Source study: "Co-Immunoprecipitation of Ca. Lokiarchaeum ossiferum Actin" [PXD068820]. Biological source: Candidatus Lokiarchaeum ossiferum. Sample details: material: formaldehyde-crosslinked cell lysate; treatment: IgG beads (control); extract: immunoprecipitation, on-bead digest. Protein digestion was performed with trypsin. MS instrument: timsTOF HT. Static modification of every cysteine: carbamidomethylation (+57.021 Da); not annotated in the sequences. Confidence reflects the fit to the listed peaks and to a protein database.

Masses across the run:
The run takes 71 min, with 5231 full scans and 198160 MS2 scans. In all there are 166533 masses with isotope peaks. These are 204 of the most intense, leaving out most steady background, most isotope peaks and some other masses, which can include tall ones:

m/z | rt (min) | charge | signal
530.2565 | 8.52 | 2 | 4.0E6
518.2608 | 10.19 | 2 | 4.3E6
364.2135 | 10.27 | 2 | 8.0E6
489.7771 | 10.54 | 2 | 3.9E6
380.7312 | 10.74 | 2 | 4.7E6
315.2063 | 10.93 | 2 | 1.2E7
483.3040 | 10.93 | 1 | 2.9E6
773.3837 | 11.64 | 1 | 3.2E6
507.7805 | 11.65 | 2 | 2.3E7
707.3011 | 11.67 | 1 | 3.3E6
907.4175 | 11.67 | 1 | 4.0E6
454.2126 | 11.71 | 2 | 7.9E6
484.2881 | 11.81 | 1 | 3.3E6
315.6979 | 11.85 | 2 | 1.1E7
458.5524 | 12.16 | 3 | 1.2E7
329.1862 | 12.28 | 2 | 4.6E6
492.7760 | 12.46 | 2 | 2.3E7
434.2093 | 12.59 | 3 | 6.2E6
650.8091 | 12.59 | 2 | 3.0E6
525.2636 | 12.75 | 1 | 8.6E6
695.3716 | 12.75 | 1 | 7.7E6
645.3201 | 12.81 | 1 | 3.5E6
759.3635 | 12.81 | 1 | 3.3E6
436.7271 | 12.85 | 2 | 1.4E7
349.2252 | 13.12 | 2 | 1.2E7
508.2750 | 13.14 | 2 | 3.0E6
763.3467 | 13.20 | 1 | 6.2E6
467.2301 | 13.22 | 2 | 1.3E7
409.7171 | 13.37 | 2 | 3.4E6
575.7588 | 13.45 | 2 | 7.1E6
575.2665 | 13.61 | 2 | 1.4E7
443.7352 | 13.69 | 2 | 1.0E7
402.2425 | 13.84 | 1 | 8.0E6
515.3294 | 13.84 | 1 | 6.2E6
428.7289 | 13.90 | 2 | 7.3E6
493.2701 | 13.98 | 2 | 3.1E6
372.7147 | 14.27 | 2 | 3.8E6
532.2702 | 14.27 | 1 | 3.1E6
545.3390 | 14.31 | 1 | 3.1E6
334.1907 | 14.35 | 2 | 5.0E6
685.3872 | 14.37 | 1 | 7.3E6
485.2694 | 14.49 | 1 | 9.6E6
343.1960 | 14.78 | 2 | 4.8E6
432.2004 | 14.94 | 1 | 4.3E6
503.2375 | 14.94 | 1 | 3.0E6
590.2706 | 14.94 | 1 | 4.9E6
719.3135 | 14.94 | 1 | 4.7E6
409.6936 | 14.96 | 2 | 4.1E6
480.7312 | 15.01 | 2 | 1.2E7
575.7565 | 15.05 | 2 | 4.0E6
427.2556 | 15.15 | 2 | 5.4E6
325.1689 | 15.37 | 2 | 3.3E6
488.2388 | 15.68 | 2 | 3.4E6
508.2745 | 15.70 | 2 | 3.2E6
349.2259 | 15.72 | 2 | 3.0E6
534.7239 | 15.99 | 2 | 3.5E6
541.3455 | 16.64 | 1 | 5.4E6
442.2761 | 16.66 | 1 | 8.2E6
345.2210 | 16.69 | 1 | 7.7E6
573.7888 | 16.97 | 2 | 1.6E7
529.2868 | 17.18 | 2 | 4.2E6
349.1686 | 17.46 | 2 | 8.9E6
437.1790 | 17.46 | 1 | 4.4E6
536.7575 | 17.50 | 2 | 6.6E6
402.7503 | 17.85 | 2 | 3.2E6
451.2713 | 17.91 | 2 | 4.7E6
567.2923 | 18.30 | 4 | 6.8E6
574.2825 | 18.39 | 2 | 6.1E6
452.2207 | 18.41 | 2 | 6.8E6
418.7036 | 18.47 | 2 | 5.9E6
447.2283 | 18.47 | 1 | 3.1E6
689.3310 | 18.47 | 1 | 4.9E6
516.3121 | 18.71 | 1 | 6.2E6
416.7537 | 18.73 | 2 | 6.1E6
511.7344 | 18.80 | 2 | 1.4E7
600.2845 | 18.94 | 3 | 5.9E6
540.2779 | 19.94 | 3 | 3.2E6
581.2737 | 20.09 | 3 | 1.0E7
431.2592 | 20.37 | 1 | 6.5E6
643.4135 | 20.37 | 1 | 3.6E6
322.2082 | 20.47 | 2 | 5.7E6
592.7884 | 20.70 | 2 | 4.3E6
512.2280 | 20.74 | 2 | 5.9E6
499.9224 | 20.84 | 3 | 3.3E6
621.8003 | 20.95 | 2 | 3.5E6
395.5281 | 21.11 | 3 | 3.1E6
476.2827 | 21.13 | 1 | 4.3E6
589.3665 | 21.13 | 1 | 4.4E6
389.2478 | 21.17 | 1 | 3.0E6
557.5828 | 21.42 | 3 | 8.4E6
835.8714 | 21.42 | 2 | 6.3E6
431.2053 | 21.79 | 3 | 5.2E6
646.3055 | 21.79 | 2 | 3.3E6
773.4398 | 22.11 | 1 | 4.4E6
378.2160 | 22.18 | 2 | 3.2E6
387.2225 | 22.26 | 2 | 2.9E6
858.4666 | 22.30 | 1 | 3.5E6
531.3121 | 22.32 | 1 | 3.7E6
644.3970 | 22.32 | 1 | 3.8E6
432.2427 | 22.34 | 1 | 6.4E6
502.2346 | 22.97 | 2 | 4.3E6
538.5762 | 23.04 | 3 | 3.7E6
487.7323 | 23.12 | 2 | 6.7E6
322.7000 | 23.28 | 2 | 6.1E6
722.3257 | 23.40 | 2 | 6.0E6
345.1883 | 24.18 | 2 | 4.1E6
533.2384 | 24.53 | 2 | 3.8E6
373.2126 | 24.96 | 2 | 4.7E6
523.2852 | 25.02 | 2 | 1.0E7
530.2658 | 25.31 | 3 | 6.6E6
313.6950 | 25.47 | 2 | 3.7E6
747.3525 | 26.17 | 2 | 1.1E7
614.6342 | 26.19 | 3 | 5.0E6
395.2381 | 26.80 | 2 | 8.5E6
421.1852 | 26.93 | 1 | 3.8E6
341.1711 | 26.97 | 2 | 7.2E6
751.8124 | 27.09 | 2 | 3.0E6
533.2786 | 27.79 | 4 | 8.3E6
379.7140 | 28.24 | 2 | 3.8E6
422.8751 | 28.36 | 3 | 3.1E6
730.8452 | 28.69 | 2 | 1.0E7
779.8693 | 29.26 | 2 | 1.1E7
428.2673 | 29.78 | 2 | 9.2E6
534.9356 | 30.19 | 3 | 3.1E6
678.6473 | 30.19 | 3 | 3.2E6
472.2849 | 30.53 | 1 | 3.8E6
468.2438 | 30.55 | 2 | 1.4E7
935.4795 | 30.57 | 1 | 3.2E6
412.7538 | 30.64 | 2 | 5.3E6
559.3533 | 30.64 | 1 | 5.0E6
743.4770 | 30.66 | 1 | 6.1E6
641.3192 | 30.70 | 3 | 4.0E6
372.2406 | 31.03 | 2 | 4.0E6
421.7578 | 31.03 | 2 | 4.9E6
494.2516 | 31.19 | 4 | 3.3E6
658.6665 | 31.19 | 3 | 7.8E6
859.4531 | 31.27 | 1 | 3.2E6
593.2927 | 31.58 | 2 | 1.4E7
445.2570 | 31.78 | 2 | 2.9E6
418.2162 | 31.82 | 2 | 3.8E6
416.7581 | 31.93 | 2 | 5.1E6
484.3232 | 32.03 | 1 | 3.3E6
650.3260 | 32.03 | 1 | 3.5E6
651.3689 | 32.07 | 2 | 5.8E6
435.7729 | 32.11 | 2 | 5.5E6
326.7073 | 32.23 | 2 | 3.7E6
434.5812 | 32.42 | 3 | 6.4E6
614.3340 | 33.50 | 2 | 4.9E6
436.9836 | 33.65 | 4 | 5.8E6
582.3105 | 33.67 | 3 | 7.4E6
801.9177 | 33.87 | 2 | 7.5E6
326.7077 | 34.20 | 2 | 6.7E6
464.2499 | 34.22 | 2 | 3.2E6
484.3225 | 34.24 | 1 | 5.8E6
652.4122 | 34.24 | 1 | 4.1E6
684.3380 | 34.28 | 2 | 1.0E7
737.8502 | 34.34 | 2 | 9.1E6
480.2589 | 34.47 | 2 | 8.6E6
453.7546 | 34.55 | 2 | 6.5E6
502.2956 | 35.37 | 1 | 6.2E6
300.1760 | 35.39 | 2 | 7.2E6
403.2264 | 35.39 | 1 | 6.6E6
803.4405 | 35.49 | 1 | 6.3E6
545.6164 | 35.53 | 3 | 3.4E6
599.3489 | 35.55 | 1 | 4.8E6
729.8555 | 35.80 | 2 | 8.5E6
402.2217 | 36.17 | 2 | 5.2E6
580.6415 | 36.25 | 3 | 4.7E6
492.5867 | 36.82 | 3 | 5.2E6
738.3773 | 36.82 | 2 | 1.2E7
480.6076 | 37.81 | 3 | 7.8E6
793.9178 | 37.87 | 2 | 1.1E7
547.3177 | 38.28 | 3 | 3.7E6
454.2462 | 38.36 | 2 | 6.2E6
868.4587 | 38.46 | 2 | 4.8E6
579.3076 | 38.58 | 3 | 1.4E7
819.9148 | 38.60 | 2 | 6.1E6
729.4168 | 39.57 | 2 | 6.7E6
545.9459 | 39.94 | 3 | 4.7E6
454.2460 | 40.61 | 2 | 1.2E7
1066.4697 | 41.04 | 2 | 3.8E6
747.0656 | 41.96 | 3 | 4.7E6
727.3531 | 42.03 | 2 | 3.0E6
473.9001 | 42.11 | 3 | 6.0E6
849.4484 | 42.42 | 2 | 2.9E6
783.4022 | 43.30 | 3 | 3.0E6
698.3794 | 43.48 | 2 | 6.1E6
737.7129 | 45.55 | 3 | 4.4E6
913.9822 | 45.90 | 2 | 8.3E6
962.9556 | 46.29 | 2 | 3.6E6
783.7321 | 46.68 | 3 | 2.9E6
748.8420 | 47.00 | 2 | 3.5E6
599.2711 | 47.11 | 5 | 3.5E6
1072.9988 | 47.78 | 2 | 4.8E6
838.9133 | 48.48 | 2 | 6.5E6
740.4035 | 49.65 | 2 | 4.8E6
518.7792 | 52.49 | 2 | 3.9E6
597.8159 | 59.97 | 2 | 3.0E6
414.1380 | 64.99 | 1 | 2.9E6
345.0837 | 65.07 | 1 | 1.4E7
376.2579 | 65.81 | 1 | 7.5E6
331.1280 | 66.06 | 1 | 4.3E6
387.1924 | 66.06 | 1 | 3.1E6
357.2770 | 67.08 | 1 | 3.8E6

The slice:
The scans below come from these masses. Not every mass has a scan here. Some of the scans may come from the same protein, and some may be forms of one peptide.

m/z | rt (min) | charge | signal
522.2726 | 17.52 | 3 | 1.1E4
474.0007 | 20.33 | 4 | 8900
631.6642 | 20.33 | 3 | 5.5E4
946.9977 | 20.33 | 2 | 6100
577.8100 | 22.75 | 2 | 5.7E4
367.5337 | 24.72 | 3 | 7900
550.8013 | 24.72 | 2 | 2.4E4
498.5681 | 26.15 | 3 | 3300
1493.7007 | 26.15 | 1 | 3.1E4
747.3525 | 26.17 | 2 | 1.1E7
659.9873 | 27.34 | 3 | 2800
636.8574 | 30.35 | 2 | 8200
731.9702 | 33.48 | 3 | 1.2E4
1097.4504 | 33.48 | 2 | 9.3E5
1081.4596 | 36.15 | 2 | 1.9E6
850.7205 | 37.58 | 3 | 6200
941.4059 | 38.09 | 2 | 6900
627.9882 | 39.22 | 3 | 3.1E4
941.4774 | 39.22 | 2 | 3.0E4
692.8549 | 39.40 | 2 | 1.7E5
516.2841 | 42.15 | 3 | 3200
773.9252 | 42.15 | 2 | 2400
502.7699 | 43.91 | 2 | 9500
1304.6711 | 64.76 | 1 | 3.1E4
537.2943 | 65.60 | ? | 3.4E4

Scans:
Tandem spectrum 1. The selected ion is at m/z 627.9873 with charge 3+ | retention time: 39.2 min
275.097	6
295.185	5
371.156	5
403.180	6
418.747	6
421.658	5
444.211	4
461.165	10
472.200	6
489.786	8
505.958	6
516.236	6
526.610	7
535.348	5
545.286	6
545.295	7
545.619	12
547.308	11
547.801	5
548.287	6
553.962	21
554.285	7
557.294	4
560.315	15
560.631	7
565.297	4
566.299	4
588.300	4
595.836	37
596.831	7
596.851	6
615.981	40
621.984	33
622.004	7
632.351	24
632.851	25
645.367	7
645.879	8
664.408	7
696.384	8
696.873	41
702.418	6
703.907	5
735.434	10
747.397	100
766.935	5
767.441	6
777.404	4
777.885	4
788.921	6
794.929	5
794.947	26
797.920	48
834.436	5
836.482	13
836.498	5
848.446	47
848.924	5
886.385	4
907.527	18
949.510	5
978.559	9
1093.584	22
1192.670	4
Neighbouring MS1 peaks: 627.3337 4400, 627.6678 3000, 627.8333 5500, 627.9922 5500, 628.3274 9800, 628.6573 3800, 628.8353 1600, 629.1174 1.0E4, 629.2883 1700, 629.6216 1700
Interpreted peaks: 664.408 is y5; 735.434 is y6; 836.482 is y7; 418.747 is y7++; 907.527 is y8; 978.559 is y9; 489.786 is y9++; 1093.584 is y10; 547.308 is y10++; 1192.670 is y11; 596.831 is y11++; 632.351 is y12++; 696.873 is y13++; 747.397 is y14++; 797.920 is y15++; 848.446 is y16++; 788.921 is y15-H2O++; 371.156 is b4-H2O; 472.200 is b5-H2O; 886.385 is b9-H2O; 621.984 is parent-H2O+++; 403.180 is int(TTEA); 632.851 is y12++ isotope
Assignment: GETTTEAVDAATAEK[Methyl]VFK [45%] / GETTTEAVDAATAE[Methyl]KVFK [35%] / anything else [20%]
These differ only in where the modification sits.
Source protein: Immunoglobulin G-binding protein G (spg, P06654, Streptococcus sp.), a common contaminant

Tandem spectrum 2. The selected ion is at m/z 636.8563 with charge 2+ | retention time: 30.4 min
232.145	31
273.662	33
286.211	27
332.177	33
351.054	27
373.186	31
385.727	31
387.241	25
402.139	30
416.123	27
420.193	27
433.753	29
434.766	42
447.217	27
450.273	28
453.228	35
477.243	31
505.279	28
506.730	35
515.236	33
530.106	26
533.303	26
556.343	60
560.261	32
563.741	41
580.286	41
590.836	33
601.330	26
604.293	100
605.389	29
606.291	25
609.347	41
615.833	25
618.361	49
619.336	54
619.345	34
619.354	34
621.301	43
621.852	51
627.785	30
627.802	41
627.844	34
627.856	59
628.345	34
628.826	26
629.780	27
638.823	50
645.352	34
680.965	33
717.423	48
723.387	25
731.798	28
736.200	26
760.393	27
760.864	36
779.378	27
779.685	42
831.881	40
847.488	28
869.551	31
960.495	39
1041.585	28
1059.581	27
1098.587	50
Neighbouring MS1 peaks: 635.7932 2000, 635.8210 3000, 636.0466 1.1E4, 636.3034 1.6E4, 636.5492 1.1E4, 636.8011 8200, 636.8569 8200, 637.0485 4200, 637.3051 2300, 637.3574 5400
Interpreted peaks: 505.279 is y5; 618.361 is y6; 717.423 is y7; 960.495 is y9; 1059.581 is y10; 1041.585 is b10; 1098.587 is b11; 601.330 is y6-NH3; 627.844 is parent-H2O++; 628.345 is parent-NH3++
Assignment: GRVNEVLSSVGR [99%]
Source protein: H(2):CoB-CoM heterodisulfide,ferredoxin reductase subunit B (NEF87_002031, A0ABY6HQG5)

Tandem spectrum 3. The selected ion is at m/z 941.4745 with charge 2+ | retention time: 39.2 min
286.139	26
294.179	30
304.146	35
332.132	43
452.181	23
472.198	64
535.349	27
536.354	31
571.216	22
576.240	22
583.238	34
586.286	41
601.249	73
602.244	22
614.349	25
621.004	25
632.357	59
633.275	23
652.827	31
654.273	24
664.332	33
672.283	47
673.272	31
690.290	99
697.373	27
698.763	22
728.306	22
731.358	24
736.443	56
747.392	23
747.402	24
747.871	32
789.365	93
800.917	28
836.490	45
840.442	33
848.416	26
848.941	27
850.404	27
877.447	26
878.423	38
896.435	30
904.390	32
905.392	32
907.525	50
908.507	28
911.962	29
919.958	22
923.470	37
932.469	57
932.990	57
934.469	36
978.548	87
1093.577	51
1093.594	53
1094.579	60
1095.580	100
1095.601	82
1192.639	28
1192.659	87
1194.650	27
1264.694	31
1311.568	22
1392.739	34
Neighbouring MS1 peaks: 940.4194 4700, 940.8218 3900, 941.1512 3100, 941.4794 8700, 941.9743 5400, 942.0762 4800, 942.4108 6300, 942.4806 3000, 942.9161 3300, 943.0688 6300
Interpreted peaks: 294.179 is y2; 836.490 is y7; 907.525 is y8; 978.548 is y9; 1093.594 is y10; 1192.659 is y11; 632.357 is y12++; 1392.739 is y13; 747.392 is y14++; 690.290 is b7; 789.365 is b8; 904.390 is b9; 472.198 is b5-H2O; 601.249 is b6-H2O; 672.283 is b7-H2O; 932.469 is parent-H2O++; 286.139 is int(AVD); 905.392 is b9 isotope
Assignment: GETTTEAVDAATAEK[Methyl]VFK [50%] / GETTTEAVDAATAE[Methyl]KVFK [35%] / anything else [15%]
These differ only in where the modification sits.
Source protein: Immunoglobulin G-binding protein G (spg, P06654, Streptococcus sp.), a common contaminant

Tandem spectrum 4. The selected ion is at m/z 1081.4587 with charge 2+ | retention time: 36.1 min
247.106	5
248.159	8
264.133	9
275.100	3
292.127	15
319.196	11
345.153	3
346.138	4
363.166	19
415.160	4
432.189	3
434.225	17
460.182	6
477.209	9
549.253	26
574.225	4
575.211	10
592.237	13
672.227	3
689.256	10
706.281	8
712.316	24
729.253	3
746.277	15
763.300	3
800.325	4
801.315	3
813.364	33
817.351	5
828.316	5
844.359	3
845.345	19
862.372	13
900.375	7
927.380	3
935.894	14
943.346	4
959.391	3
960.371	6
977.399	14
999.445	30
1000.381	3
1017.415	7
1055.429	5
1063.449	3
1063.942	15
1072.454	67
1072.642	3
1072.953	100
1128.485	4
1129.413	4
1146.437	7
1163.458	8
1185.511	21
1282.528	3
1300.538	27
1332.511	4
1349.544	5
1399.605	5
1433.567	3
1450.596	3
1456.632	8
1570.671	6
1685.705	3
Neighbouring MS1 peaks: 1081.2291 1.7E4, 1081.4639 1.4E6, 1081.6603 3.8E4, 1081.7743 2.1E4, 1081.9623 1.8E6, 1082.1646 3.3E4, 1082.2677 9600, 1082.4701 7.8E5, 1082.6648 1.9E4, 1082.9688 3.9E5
Interpreted peaks: 248.159 is y2; 319.196 is y3; 434.225 is y4; 549.253 is y5; 712.316 is y6; 813.364 is y7; 999.445 is y8; 1128.485 is y9; 1185.511 is y10; 1300.538 is y11; 1399.605 is y12; 1456.632 is y13; 1570.671 is y14; 1685.705 is y15; 900.375 is y16++; 935.894 is y17++; 1017.415 is y18++; 292.127 is b2; 363.166 is b3; 477.209 is b4; 592.237 is b5; 706.281 is b6; 763.300 is b7; 862.372 is b8; 977.399 is b9; 1163.458 is b11; 1349.544 is b12; 1450.596 is b13; 1282.528 is y11-H2O; 927.380 is y17-NH3++; 275.100 is b2-NH3; 345.153 is b3-H2O; 346.138 is b3-NH3; 460.182 is b4-NH3; 574.225 is b5-H2O; 575.211 is b5-NH3; 689.256 is b6-NH3; 746.277 is b7-NH3; 844.359 is b8-H2O; 845.345 is b8-NH3; 959.391 is b9-H2O; 960.371 is b9-NH3; 1146.437 is b11-NH3; 1332.511 is b12-NH3; 1433.567 is b13-NH3; 264.133 is a2; 1072.454 is parent-H2O++; 1072.953 is parent-NH3++; 415.160 is int(ANDN)
Assignment: QYANDNGVDGEWTYDDATK [99%]
Source protein: Immunoglobulin G-binding protein G (spg, P06654, Streptococcus sp.), a common contaminant

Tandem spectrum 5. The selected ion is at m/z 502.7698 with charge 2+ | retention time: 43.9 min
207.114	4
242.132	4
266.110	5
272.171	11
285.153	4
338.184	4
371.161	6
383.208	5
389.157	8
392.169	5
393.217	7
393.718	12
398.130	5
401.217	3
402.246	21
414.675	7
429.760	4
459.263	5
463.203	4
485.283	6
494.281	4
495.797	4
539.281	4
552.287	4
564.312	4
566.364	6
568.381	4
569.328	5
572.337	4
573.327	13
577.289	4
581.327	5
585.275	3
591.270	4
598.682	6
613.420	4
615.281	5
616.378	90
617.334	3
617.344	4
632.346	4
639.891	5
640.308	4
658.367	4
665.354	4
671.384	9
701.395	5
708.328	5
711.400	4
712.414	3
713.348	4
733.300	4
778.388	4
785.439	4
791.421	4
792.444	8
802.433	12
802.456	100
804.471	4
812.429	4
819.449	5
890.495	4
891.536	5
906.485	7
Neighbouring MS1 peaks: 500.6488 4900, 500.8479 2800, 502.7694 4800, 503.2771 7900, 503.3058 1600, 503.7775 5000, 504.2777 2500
Interpreted peaks: 402.246 is y4; 616.378 is y6; 802.456 is y7; 389.157 is b3; 485.283 is y5-H2O; 785.439 is y7-NH3; 393.217 is y7-NH3++; 371.161 is b3-H2O; 585.275 is b5-H2O; 812.429 is b8-H2O; 383.208 is int(WLT-H2O); 401.217 is int(WLT)
Assignment: AMWLTVGAR [35%] / anything else [65%]
Source protein: H(2):CoB-CoM heterodisulfide,ferredoxin reductase subunit B (NEF87_002031, A0ABY6HQG5), if the peptide is right

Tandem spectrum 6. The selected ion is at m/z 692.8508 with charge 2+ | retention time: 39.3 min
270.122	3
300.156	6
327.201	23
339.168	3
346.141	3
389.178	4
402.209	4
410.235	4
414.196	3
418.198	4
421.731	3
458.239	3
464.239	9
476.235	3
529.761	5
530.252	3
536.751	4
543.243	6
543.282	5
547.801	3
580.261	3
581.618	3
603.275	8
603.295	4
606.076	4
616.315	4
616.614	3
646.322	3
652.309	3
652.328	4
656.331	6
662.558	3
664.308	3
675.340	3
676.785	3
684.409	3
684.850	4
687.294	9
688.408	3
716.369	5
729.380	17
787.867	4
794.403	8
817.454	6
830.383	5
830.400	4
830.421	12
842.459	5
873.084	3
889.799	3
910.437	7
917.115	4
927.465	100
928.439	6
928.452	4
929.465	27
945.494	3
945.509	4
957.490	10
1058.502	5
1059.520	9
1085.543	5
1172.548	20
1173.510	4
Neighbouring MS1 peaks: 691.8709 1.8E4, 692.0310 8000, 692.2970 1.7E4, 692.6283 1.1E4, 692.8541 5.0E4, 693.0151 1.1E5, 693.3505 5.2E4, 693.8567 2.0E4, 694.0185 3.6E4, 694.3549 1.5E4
Interpreted peaks: 729.380 is y6; 842.459 is y7; 421.731 is y7++; 957.490 is y8; 1085.543 is y9; 543.282 is y9++; 300.156 is b3; 543.243 is b5; 656.331 is b6
Assignment: DAIQDLPDQELK [65%] / anything else [35%]
Source protein: Uncharacterized protein (NEF87_003158, A0ABY6HTN3), if the peptide is right

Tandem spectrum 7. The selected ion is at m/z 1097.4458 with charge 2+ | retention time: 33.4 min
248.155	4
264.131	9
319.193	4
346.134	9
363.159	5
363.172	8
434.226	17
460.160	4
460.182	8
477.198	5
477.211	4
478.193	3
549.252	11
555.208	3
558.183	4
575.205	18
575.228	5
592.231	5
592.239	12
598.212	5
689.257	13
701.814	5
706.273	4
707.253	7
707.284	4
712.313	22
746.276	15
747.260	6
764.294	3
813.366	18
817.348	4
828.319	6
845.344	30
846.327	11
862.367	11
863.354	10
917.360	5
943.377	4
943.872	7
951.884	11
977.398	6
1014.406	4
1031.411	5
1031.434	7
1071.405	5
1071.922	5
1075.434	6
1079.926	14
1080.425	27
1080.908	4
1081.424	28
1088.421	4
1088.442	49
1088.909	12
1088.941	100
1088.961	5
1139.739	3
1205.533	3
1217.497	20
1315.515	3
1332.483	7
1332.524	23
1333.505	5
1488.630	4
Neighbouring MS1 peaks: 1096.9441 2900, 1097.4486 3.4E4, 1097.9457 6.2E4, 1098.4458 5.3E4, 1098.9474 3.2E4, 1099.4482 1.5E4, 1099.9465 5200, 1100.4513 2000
Relative to scan 4, the neutral mass is about 31.97 Da heavier. The peaks in common include scan 4's b6, b8, b9, y3, y4, y5, y6 and y7. Shifted by that mass, divided by the ion's charge: scan 4's y8 to 1031.434, y10 to 1217.497, y11 to 1332.524, y13 to 1488.630, y17++ to 951.884.
Interpreted peaks: 319.193 is y3; 434.226 is y4; 549.252 is y5; 712.313 is y6; 813.366 is y7; 1031.434 is y8; 1217.497 is y10; 1332.524 is y11; 1488.630 is y13; 951.884 is y17++; 363.172 is b3; 477.211 is b4; 592.239 is b5; 706.273 is b6; 862.367 is b8; 977.398 is b9; 1014.406 is y8-NH3; 1315.515 is y11-NH3; 707.284 is y12-H2O++; 943.377 is y17-NH3++; 346.134 is b3-NH3; 460.182 is b4-NH3; 575.205 is b5-NH3; 689.257 is b6-NH3; 746.276 is b7-NH3; 845.344 is b8-NH3; 264.131 is a2; 1088.442 is parent-H2O++; 1088.941 is parent-NH3++; 598.212 is int(W[Dioxidation]TYD); 943.872 is y17-NH3++ isotope
Assignment: QYANDNGVDGEW[Dioxidation]TYDDATK [90%]
Source protein: Immunoglobulin G-binding protein G (spg, P06654, Streptococcus sp.), a common contaminant

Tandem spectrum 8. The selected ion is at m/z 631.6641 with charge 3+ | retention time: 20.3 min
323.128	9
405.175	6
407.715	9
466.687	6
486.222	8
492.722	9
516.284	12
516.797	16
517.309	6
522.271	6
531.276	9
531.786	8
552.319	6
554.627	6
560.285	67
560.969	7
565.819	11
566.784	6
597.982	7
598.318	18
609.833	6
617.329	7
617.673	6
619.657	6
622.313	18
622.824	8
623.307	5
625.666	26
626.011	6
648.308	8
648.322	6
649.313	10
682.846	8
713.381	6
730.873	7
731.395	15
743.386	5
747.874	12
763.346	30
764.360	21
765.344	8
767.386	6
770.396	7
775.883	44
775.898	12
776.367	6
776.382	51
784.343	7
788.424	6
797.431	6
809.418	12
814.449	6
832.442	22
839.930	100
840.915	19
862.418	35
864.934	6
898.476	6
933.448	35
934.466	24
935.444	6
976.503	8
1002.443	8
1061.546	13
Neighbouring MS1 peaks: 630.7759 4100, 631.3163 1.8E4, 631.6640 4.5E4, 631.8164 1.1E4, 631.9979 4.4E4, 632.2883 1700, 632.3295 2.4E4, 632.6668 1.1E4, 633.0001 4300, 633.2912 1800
Interpreted peaks: 648.322 is y6; 763.346 is y7; 862.418 is y8; 933.448 is y9; 1061.546 is y10; 531.276 is y10++; 682.846 is y13++; 775.883 is y15++; 839.930 is y16++; 560.285 is y16+++; 597.982 is y17+++; 731.395 is b7; 832.442 is b8; 516.284 is b10++; 565.819 is b11++; 809.418 is b16++; 522.271 is y10-H2O++; 713.381 is b7-H2O; 407.715 is b8-H2O++; 864.934 is b17-H2O++; 625.666 is parent-H2O+++; 776.382 is y15++ isotope
Assignment: TLKGETTTKAVDAETAEK [99%]
Source protein: Immunoglobulin G-binding protein G (spg, P06654, Streptococcus sp.), a common contaminant

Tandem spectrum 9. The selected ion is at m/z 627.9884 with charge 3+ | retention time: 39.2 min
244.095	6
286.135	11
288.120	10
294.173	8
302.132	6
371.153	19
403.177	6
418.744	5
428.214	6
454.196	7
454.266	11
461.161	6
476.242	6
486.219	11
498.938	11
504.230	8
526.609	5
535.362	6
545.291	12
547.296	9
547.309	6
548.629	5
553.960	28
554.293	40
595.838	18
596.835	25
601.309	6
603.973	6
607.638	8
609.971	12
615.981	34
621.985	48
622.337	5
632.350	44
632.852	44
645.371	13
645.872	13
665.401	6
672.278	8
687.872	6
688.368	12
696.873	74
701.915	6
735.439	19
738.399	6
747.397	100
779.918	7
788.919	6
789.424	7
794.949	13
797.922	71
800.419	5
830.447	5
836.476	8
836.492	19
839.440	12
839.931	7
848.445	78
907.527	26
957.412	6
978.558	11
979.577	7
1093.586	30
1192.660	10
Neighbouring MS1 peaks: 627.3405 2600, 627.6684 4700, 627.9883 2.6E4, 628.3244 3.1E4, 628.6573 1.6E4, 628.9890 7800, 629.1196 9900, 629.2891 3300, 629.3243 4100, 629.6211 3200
Interpreted peaks: 535.362 is y4; 735.439 is y6; 836.492 is y7; 418.744 is y7++; 907.527 is y8; 454.266 is y8++; 978.558 is y9; 1093.586 is y10; 547.296 is y10++; 1192.660 is y11; 596.835 is y11++; 632.350 is y12++; 696.873 is y13++; 747.397 is y14++; 797.922 is y15++; 848.445 is y16++; 288.120 is b3; 687.872 is y13-H2O++; 688.368 is y13-NH3++; 738.399 is y14-H2O++; 788.919 is y15-H2O++; 839.440 is y16-H2O++; 839.931 is y16-NH3++; 371.153 is b4-H2O; 672.278 is b7-H2O; 957.412 is b10-H2O; 621.985 is parent-H2O+++; 632.852 is y12++ isotope; 789.424 is y15-H2O++ isotope
Assignment: GETTTEAVDAATAEK[Methyl]VFK [75%] / GETTTEAVDAATAEKVFK[Methyl] [5%] / anything else [20%]
These differ only in where the modification sits.
Source protein: Immunoglobulin G-binding protein G (spg, P06654, Streptococcus sp.), a common contaminant, if the peptide is right

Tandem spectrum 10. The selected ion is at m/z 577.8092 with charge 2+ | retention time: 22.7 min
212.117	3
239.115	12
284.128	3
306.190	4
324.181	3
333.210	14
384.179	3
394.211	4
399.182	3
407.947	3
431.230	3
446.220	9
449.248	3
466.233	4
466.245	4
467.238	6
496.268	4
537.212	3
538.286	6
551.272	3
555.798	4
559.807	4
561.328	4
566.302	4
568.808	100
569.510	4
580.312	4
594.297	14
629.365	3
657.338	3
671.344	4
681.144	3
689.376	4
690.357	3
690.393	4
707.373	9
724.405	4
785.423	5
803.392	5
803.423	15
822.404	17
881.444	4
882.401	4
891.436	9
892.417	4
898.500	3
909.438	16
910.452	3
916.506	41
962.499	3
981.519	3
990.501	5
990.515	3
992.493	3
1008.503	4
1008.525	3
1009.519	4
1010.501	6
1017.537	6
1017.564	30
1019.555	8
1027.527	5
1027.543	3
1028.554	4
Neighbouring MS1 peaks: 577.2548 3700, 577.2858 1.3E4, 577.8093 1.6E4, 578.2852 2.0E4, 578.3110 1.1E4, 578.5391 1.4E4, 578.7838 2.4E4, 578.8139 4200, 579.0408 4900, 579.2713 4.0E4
Interpreted peaks: 333.210 is y3; 561.328 is y5; 689.376 is y6; 803.423 is y7; 916.506 is y8; 1017.564 is y9; 239.115 is b2; 466.245 is b4; 594.297 is b5; 707.373 is b6; 822.404 is b7; 909.438 is b8; 1008.503 is b9; 785.423 is y7-H2O; 898.500 is y8-H2O; 690.357 is b6-NH3; 891.436 is b8-H2O; 892.417 is b8-NH3; 446.220 is b8-H2O++; 990.501 is b9-H2O; 566.302 is a5; 881.444 is a8; 568.808 is parent-H2O++
Assignment: HTLNQIDSVK [99%]
Source protein: Alpha-2-HS-glycoprotein (AHSG, P12763, Bos taurus), a common contaminant

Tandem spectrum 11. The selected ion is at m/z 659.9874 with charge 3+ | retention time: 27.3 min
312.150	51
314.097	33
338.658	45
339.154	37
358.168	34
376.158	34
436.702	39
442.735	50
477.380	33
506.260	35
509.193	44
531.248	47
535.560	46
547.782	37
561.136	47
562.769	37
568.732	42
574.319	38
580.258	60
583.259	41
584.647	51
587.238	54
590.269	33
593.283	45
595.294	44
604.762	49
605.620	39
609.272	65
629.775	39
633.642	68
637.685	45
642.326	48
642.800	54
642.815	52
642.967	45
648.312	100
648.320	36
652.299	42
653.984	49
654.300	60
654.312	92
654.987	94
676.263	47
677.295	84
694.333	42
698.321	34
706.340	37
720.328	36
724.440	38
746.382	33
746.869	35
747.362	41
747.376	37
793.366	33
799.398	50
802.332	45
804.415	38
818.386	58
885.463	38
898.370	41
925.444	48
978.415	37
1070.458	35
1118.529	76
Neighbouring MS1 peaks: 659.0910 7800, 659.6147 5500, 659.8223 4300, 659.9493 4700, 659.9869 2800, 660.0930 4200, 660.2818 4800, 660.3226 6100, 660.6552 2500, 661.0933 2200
Interpreted peaks: 724.440 is y6; 442.735 is y7++; 593.283 is y10++; 642.815 is y11++; 746.869 is y13++; 925.444 is y16++; 358.168 is b3; 312.150 is b5++; 694.333 is b6; 677.295 is b6-NH3; 338.658 is b6-H2O++; 339.154 is b6-NH3++; 676.263 is b12-H2O++; 653.984 is parent-H2O+++; 654.312 is parent-NH3+++; 747.376 is y13++ isotope
Assignment: QQTQHAVEGDCDIHVLK [35%] / anything else [65%]
Source protein: Alpha-2-HS-glycoprotein (AHSG, P12763, Bos taurus), a common contaminant, if the peptide is right

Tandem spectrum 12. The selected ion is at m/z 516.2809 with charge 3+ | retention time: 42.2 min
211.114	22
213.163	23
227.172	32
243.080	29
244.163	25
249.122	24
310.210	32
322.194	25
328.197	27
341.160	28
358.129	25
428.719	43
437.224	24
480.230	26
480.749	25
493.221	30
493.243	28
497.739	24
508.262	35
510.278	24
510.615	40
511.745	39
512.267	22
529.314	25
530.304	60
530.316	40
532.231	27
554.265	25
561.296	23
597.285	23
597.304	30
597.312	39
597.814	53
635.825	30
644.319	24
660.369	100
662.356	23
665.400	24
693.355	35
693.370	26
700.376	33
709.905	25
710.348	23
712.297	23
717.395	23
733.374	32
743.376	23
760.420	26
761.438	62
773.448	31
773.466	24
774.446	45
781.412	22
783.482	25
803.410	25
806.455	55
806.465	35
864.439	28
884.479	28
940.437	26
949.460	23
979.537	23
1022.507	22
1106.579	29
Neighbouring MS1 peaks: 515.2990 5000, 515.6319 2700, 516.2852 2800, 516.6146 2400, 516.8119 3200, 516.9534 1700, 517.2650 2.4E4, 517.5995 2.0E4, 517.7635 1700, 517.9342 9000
Interpreted peaks: 760.420 is y6; 1022.507 is y8; 561.296 is y9++; 709.905 is y12++; 644.319 is b11++; 743.376 is y6-NH3; 635.825 is b11-NH3++; 510.278 is parent-H2O+++; 510.615 is parent-NH3+++
Assignment: QIIAVFDCSRPIK [90%]
Source protein: G domain-containing protein (NEF87_004039, A0ABY6HW61)

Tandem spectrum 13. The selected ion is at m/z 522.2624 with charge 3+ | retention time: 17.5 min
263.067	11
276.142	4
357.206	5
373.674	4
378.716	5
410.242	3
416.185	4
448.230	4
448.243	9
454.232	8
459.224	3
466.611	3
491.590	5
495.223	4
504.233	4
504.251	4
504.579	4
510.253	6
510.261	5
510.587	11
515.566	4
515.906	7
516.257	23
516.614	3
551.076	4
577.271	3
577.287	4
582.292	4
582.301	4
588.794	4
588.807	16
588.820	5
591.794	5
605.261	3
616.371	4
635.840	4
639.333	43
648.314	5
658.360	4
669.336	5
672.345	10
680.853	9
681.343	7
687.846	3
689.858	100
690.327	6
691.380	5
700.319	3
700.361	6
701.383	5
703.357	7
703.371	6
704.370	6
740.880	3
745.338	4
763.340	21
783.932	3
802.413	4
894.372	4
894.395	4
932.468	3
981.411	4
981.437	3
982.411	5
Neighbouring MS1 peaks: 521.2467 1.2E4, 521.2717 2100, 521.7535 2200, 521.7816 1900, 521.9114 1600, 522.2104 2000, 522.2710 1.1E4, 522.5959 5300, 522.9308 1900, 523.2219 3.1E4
Interpreted peaks: 448.243 is y4; 577.287 is y5; 648.314 is y6; 763.340 is y7; 588.807 is y11++; 639.333 is y12++; 689.858 is y13++; 703.357 is b7; 459.224 is b9++; 745.338 is y7-H2O; 680.853 is y13-H2O++; 681.343 is y13-NH3++; 516.257 is parent-H2O+++
Assignment: GETTTK[Methyl]AVDAETAEK [85%] / anything else [15%]
Source protein: Immunoglobulin G-binding protein G (spg, P06654, Streptococcus sp.), a common contaminant

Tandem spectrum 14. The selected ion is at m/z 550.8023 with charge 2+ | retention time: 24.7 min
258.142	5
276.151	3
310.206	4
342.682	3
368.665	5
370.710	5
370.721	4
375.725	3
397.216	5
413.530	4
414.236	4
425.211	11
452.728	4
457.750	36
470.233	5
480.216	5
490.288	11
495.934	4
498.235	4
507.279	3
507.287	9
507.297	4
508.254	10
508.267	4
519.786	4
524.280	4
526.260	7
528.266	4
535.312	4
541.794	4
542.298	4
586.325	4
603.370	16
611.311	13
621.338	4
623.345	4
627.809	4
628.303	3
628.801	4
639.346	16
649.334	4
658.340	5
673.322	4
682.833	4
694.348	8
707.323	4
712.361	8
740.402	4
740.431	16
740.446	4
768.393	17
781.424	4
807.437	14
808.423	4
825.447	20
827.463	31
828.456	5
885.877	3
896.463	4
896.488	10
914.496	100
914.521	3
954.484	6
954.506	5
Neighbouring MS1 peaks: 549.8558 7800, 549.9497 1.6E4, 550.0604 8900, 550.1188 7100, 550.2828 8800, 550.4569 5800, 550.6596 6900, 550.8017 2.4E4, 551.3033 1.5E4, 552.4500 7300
Interpreted peaks: 276.151 is y2; 490.288 is y4; 603.370 is y5; 740.431 is y6; 370.721 is y6++; 827.463 is y7; 414.236 is y7++; 914.496 is y8; 457.750 is y8++; 507.287 is y9++; 498.235 is b5; 611.311 is b6; 712.361 is b7; 825.447 is b8; 954.484 is b9; 258.142 is y2-H2O; 896.488 is y8-H2O; 480.216 is b5-H2O; 694.348 is b7-H2O; 807.437 is b8-H2O; 470.233 is a5; 541.794 is parent-H2O++; 542.298 is parent-NH3++
Assignment: SVSSHLTLEK [99%]
Source protein: H(2):CoB-CoM heterodisulfide,ferredoxin reductase subunit B (NEF87_002031, A0ABY6HQG5)

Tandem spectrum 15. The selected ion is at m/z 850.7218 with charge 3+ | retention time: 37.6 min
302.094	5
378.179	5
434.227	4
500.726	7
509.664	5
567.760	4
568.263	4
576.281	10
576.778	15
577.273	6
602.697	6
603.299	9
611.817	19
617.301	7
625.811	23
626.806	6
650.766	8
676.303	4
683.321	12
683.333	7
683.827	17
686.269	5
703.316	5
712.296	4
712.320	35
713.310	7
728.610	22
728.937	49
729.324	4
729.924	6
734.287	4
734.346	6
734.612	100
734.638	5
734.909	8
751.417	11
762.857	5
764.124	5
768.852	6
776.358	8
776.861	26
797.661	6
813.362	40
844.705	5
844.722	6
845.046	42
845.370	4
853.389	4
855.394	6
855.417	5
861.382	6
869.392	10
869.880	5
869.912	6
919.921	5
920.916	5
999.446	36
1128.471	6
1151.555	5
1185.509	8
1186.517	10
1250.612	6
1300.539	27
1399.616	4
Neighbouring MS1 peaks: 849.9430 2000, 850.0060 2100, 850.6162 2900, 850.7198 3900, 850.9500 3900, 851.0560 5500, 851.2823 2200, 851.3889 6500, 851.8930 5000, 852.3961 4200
Interpreted peaks: 434.227 is y4; 712.320 is y6; 813.362 is y7; 999.446 is y8; 1128.471 is y9; 1185.509 is y10; 1300.539 is y11; 650.766 is y11++; 1399.616 is y12; 751.417 is b6; 1151.555 is b10; 576.281 is b10++; 1250.612 is b11; 625.811 is b11++; 683.321 is b12++; 776.358 is b14++; 869.392 is b15++; 919.921 is b16++; 567.760 is b10-NH3++; 617.301 is b11-NH3++; 703.316 is b13-NH3++; 844.722 is parent-H2O+++; 845.046 is parent-NH3+++; 568.263 is b10-NH3++ isotope; 576.778 is b10++ isotope; 683.827 is b12++ isotope; 1186.517 is y10 isotope
Assignment: VFK[Methyl]QYANDNGVDGEWTYDDATK [35%] / anything else [65%]
Source protein: Immunoglobulin G-binding protein G (spg, P06654, Streptococcus sp.), a common contaminant, if the peptide is right

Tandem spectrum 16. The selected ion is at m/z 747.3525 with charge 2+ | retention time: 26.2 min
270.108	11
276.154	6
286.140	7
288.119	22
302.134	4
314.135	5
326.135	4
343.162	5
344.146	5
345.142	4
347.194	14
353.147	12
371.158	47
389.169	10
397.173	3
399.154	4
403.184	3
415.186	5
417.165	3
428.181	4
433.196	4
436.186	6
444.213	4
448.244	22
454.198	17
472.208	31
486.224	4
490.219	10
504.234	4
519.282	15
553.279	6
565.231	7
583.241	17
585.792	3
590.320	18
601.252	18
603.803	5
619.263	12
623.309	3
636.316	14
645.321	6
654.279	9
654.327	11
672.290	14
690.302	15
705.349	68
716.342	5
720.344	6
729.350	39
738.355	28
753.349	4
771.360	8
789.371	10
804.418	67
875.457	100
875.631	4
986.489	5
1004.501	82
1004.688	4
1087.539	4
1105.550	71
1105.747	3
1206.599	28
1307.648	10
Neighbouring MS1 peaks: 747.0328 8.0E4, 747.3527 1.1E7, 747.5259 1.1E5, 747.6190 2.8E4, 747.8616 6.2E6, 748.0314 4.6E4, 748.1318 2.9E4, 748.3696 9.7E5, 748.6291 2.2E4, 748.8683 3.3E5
Interpreted peaks: 347.194 is y3; 448.244 is y4; 519.282 is y5; 590.320 is y6; 705.349 is y7; 804.418 is y8; 875.457 is y9; 1004.501 is y10; 1105.550 is y11; 553.279 is y11++; 1206.599 is y12; 603.803 is y12++; 1307.648 is y13; 654.327 is y13++; 288.119 is b3; 389.169 is b4; 490.219 is b5; 619.263 is b6; 690.302 is b7; 789.371 is b8; 986.489 is y10-H2O; 1087.539 is y11-H2O; 645.321 is y13-H2O++; 270.108 is b3-H2O; 371.158 is b4-H2O; 472.208 is b5-H2O; 601.252 is b6-H2O; 672.290 is b7-H2O; 771.360 is b8-H2O; 738.355 is parent-H2O++; 403.184 is int(TTEA); 415.186 is int(EAVD); 433.196 is int(ETTT)
Assignment: GETTTEAVDAATAEK [99%]
Source protein: Immunoglobulin G-binding protein G (spg, P06654, Streptococcus sp.), a common contaminant

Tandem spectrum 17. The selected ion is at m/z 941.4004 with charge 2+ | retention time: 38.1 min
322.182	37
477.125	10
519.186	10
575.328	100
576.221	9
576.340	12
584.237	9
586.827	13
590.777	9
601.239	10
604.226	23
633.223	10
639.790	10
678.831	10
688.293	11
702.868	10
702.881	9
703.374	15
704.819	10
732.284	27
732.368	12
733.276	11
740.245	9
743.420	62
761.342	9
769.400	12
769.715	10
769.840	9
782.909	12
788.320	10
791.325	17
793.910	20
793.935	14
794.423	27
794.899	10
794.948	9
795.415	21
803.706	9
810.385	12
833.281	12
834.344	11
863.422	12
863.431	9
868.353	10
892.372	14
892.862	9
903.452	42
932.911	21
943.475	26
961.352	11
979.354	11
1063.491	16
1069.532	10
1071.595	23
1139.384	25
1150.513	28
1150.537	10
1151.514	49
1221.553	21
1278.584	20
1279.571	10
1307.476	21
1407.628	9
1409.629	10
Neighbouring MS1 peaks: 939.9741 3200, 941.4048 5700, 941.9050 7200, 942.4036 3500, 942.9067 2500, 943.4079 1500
Interpreted peaks: 322.182 is y2; 575.328 is y5; 743.420 is y7; 903.452 is y8; 1063.491 is y9; 1150.513 is y10; 1221.553 is y11; 1278.584 is y12; 639.790 is y12++; 1407.628 is y13; 769.840 is y14++; 834.344 is y15++; 604.226 is b5; 732.284 is b7; 979.354 is b9; 1139.384 is b10; 1307.476 is b12; 961.352 is b9-H2O
Assignment: VDEMEGASCCPAPGVFR [99%]
Source protein: H(2):CoB-CoM heterodisulfide,ferredoxin reductase subunit B (NEF87_002031, A0ABY6HQG5)

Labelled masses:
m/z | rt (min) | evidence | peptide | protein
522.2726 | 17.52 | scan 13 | GETTTK[Methyl]AVDAETAEK | spg of Streptococcus sp., a contaminant
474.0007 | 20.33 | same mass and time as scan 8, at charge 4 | TLKGETTTKAVDAETAEK | spg of Streptococcus sp., a contaminant
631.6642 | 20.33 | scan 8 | TLKGETTTKAVDAETAEK | spg of Streptococcus sp., a contaminant
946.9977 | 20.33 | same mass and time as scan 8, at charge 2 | TLKGETTTKAVDAETAEK | spg of Streptococcus sp., a contaminant
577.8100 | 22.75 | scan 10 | HTLNQIDSVK | AHSG of Bos taurus, a contaminant
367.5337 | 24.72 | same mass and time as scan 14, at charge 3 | SVSSHLTLEK | H(2):CoB-CoM heterodisulfide,ferredoxin reductase subunit B (A0ABY6HQG5)
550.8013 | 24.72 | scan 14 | SVSSHLTLEK | H(2):CoB-CoM heterodisulfide,ferredoxin reductase subunit B (A0ABY6HQG5)
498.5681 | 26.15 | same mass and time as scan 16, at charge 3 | GETTTEAVDAATAEK | spg of Streptococcus sp., a contaminant
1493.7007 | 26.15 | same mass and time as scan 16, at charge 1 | GETTTEAVDAATAEK | spg of Streptococcus sp., a contaminant
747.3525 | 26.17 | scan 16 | GETTTEAVDAATAEK | spg of Streptococcus sp., a contaminant
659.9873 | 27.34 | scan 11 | QQTQHAVEGDCDIHVLK (only a guess) | AHSG of Bos taurus, a contaminant, if the peptide is right
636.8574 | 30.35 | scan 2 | GRVNEVLSSVGR | H(2):CoB-CoM heterodisulfide,ferredoxin reductase subunit B (A0ABY6HQG5)
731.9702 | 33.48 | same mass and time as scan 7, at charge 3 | QYANDNGVDGEW[Dioxidation]TYDDATK | spg of Streptococcus sp., a contaminant
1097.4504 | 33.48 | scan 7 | QYANDNGVDGEW[Dioxidation]TYDDATK | spg of Streptococcus sp., a contaminant
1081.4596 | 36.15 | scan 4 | QYANDNGVDGEWTYDDATK | spg of Streptococcus sp., a contaminant
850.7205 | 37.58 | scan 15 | VFK[Methyl]QYANDNGVDGEWTYDDATK (only a guess) | spg of Streptococcus sp., a contaminant, if the peptide is right
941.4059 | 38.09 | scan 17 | VDEMEGASCCPAPGVFR | H(2):CoB-CoM heterodisulfide,ferredoxin reductase subunit B (A0ABY6HQG5)
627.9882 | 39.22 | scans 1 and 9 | GETTTEAVDAATAEK[Methyl]VFK (uncertain) | spg of Streptococcus sp., a contaminant, if the peptide is right
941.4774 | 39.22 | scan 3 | GETTTEAVDAATAEK[Methyl]VFK (site uncertain) | spg of Streptococcus sp., a contaminant
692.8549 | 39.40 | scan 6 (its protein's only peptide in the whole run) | DAIQDLPDQELK (uncertain) | Uncharacterized protein (A0ABY6HTN3), if the peptide is right (rests on one peptide)
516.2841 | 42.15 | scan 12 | QIIAVFDCSRPIK | G domain-containing protein (A0ABY6HW61)
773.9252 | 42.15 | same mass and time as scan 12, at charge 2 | QIIAVFDCSRPIK | G domain-containing protein (A0ABY6HW61)
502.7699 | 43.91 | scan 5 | AMWLTVGAR (only a guess) | H(2):CoB-CoM heterodisulfide,ferredoxin reductase subunit B (A0ABY6HQG5), if the peptide is right
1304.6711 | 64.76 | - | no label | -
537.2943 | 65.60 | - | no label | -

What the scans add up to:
- Scans 1, 3, 4, 7, 8, 13 and 16: 5 peptides of Immunoglobulin G-binding protein G (spg, P06654, Streptococcus sp.), a common contaminant. These scans cover residues 240-276 and 307-324 of its 448 residues. Scans 9 and 15 may belong here too.
- Scans 2, 14 and 17: 3 peptides of H(2):CoB-CoM heterodisulfide,ferredoxin reductase subunit B (NEF87_002031, A0ABY6HQG5). These scans cover residues 46-62, 113-124 and 220-229 of its 326 residues. Scan 5 may belong here too.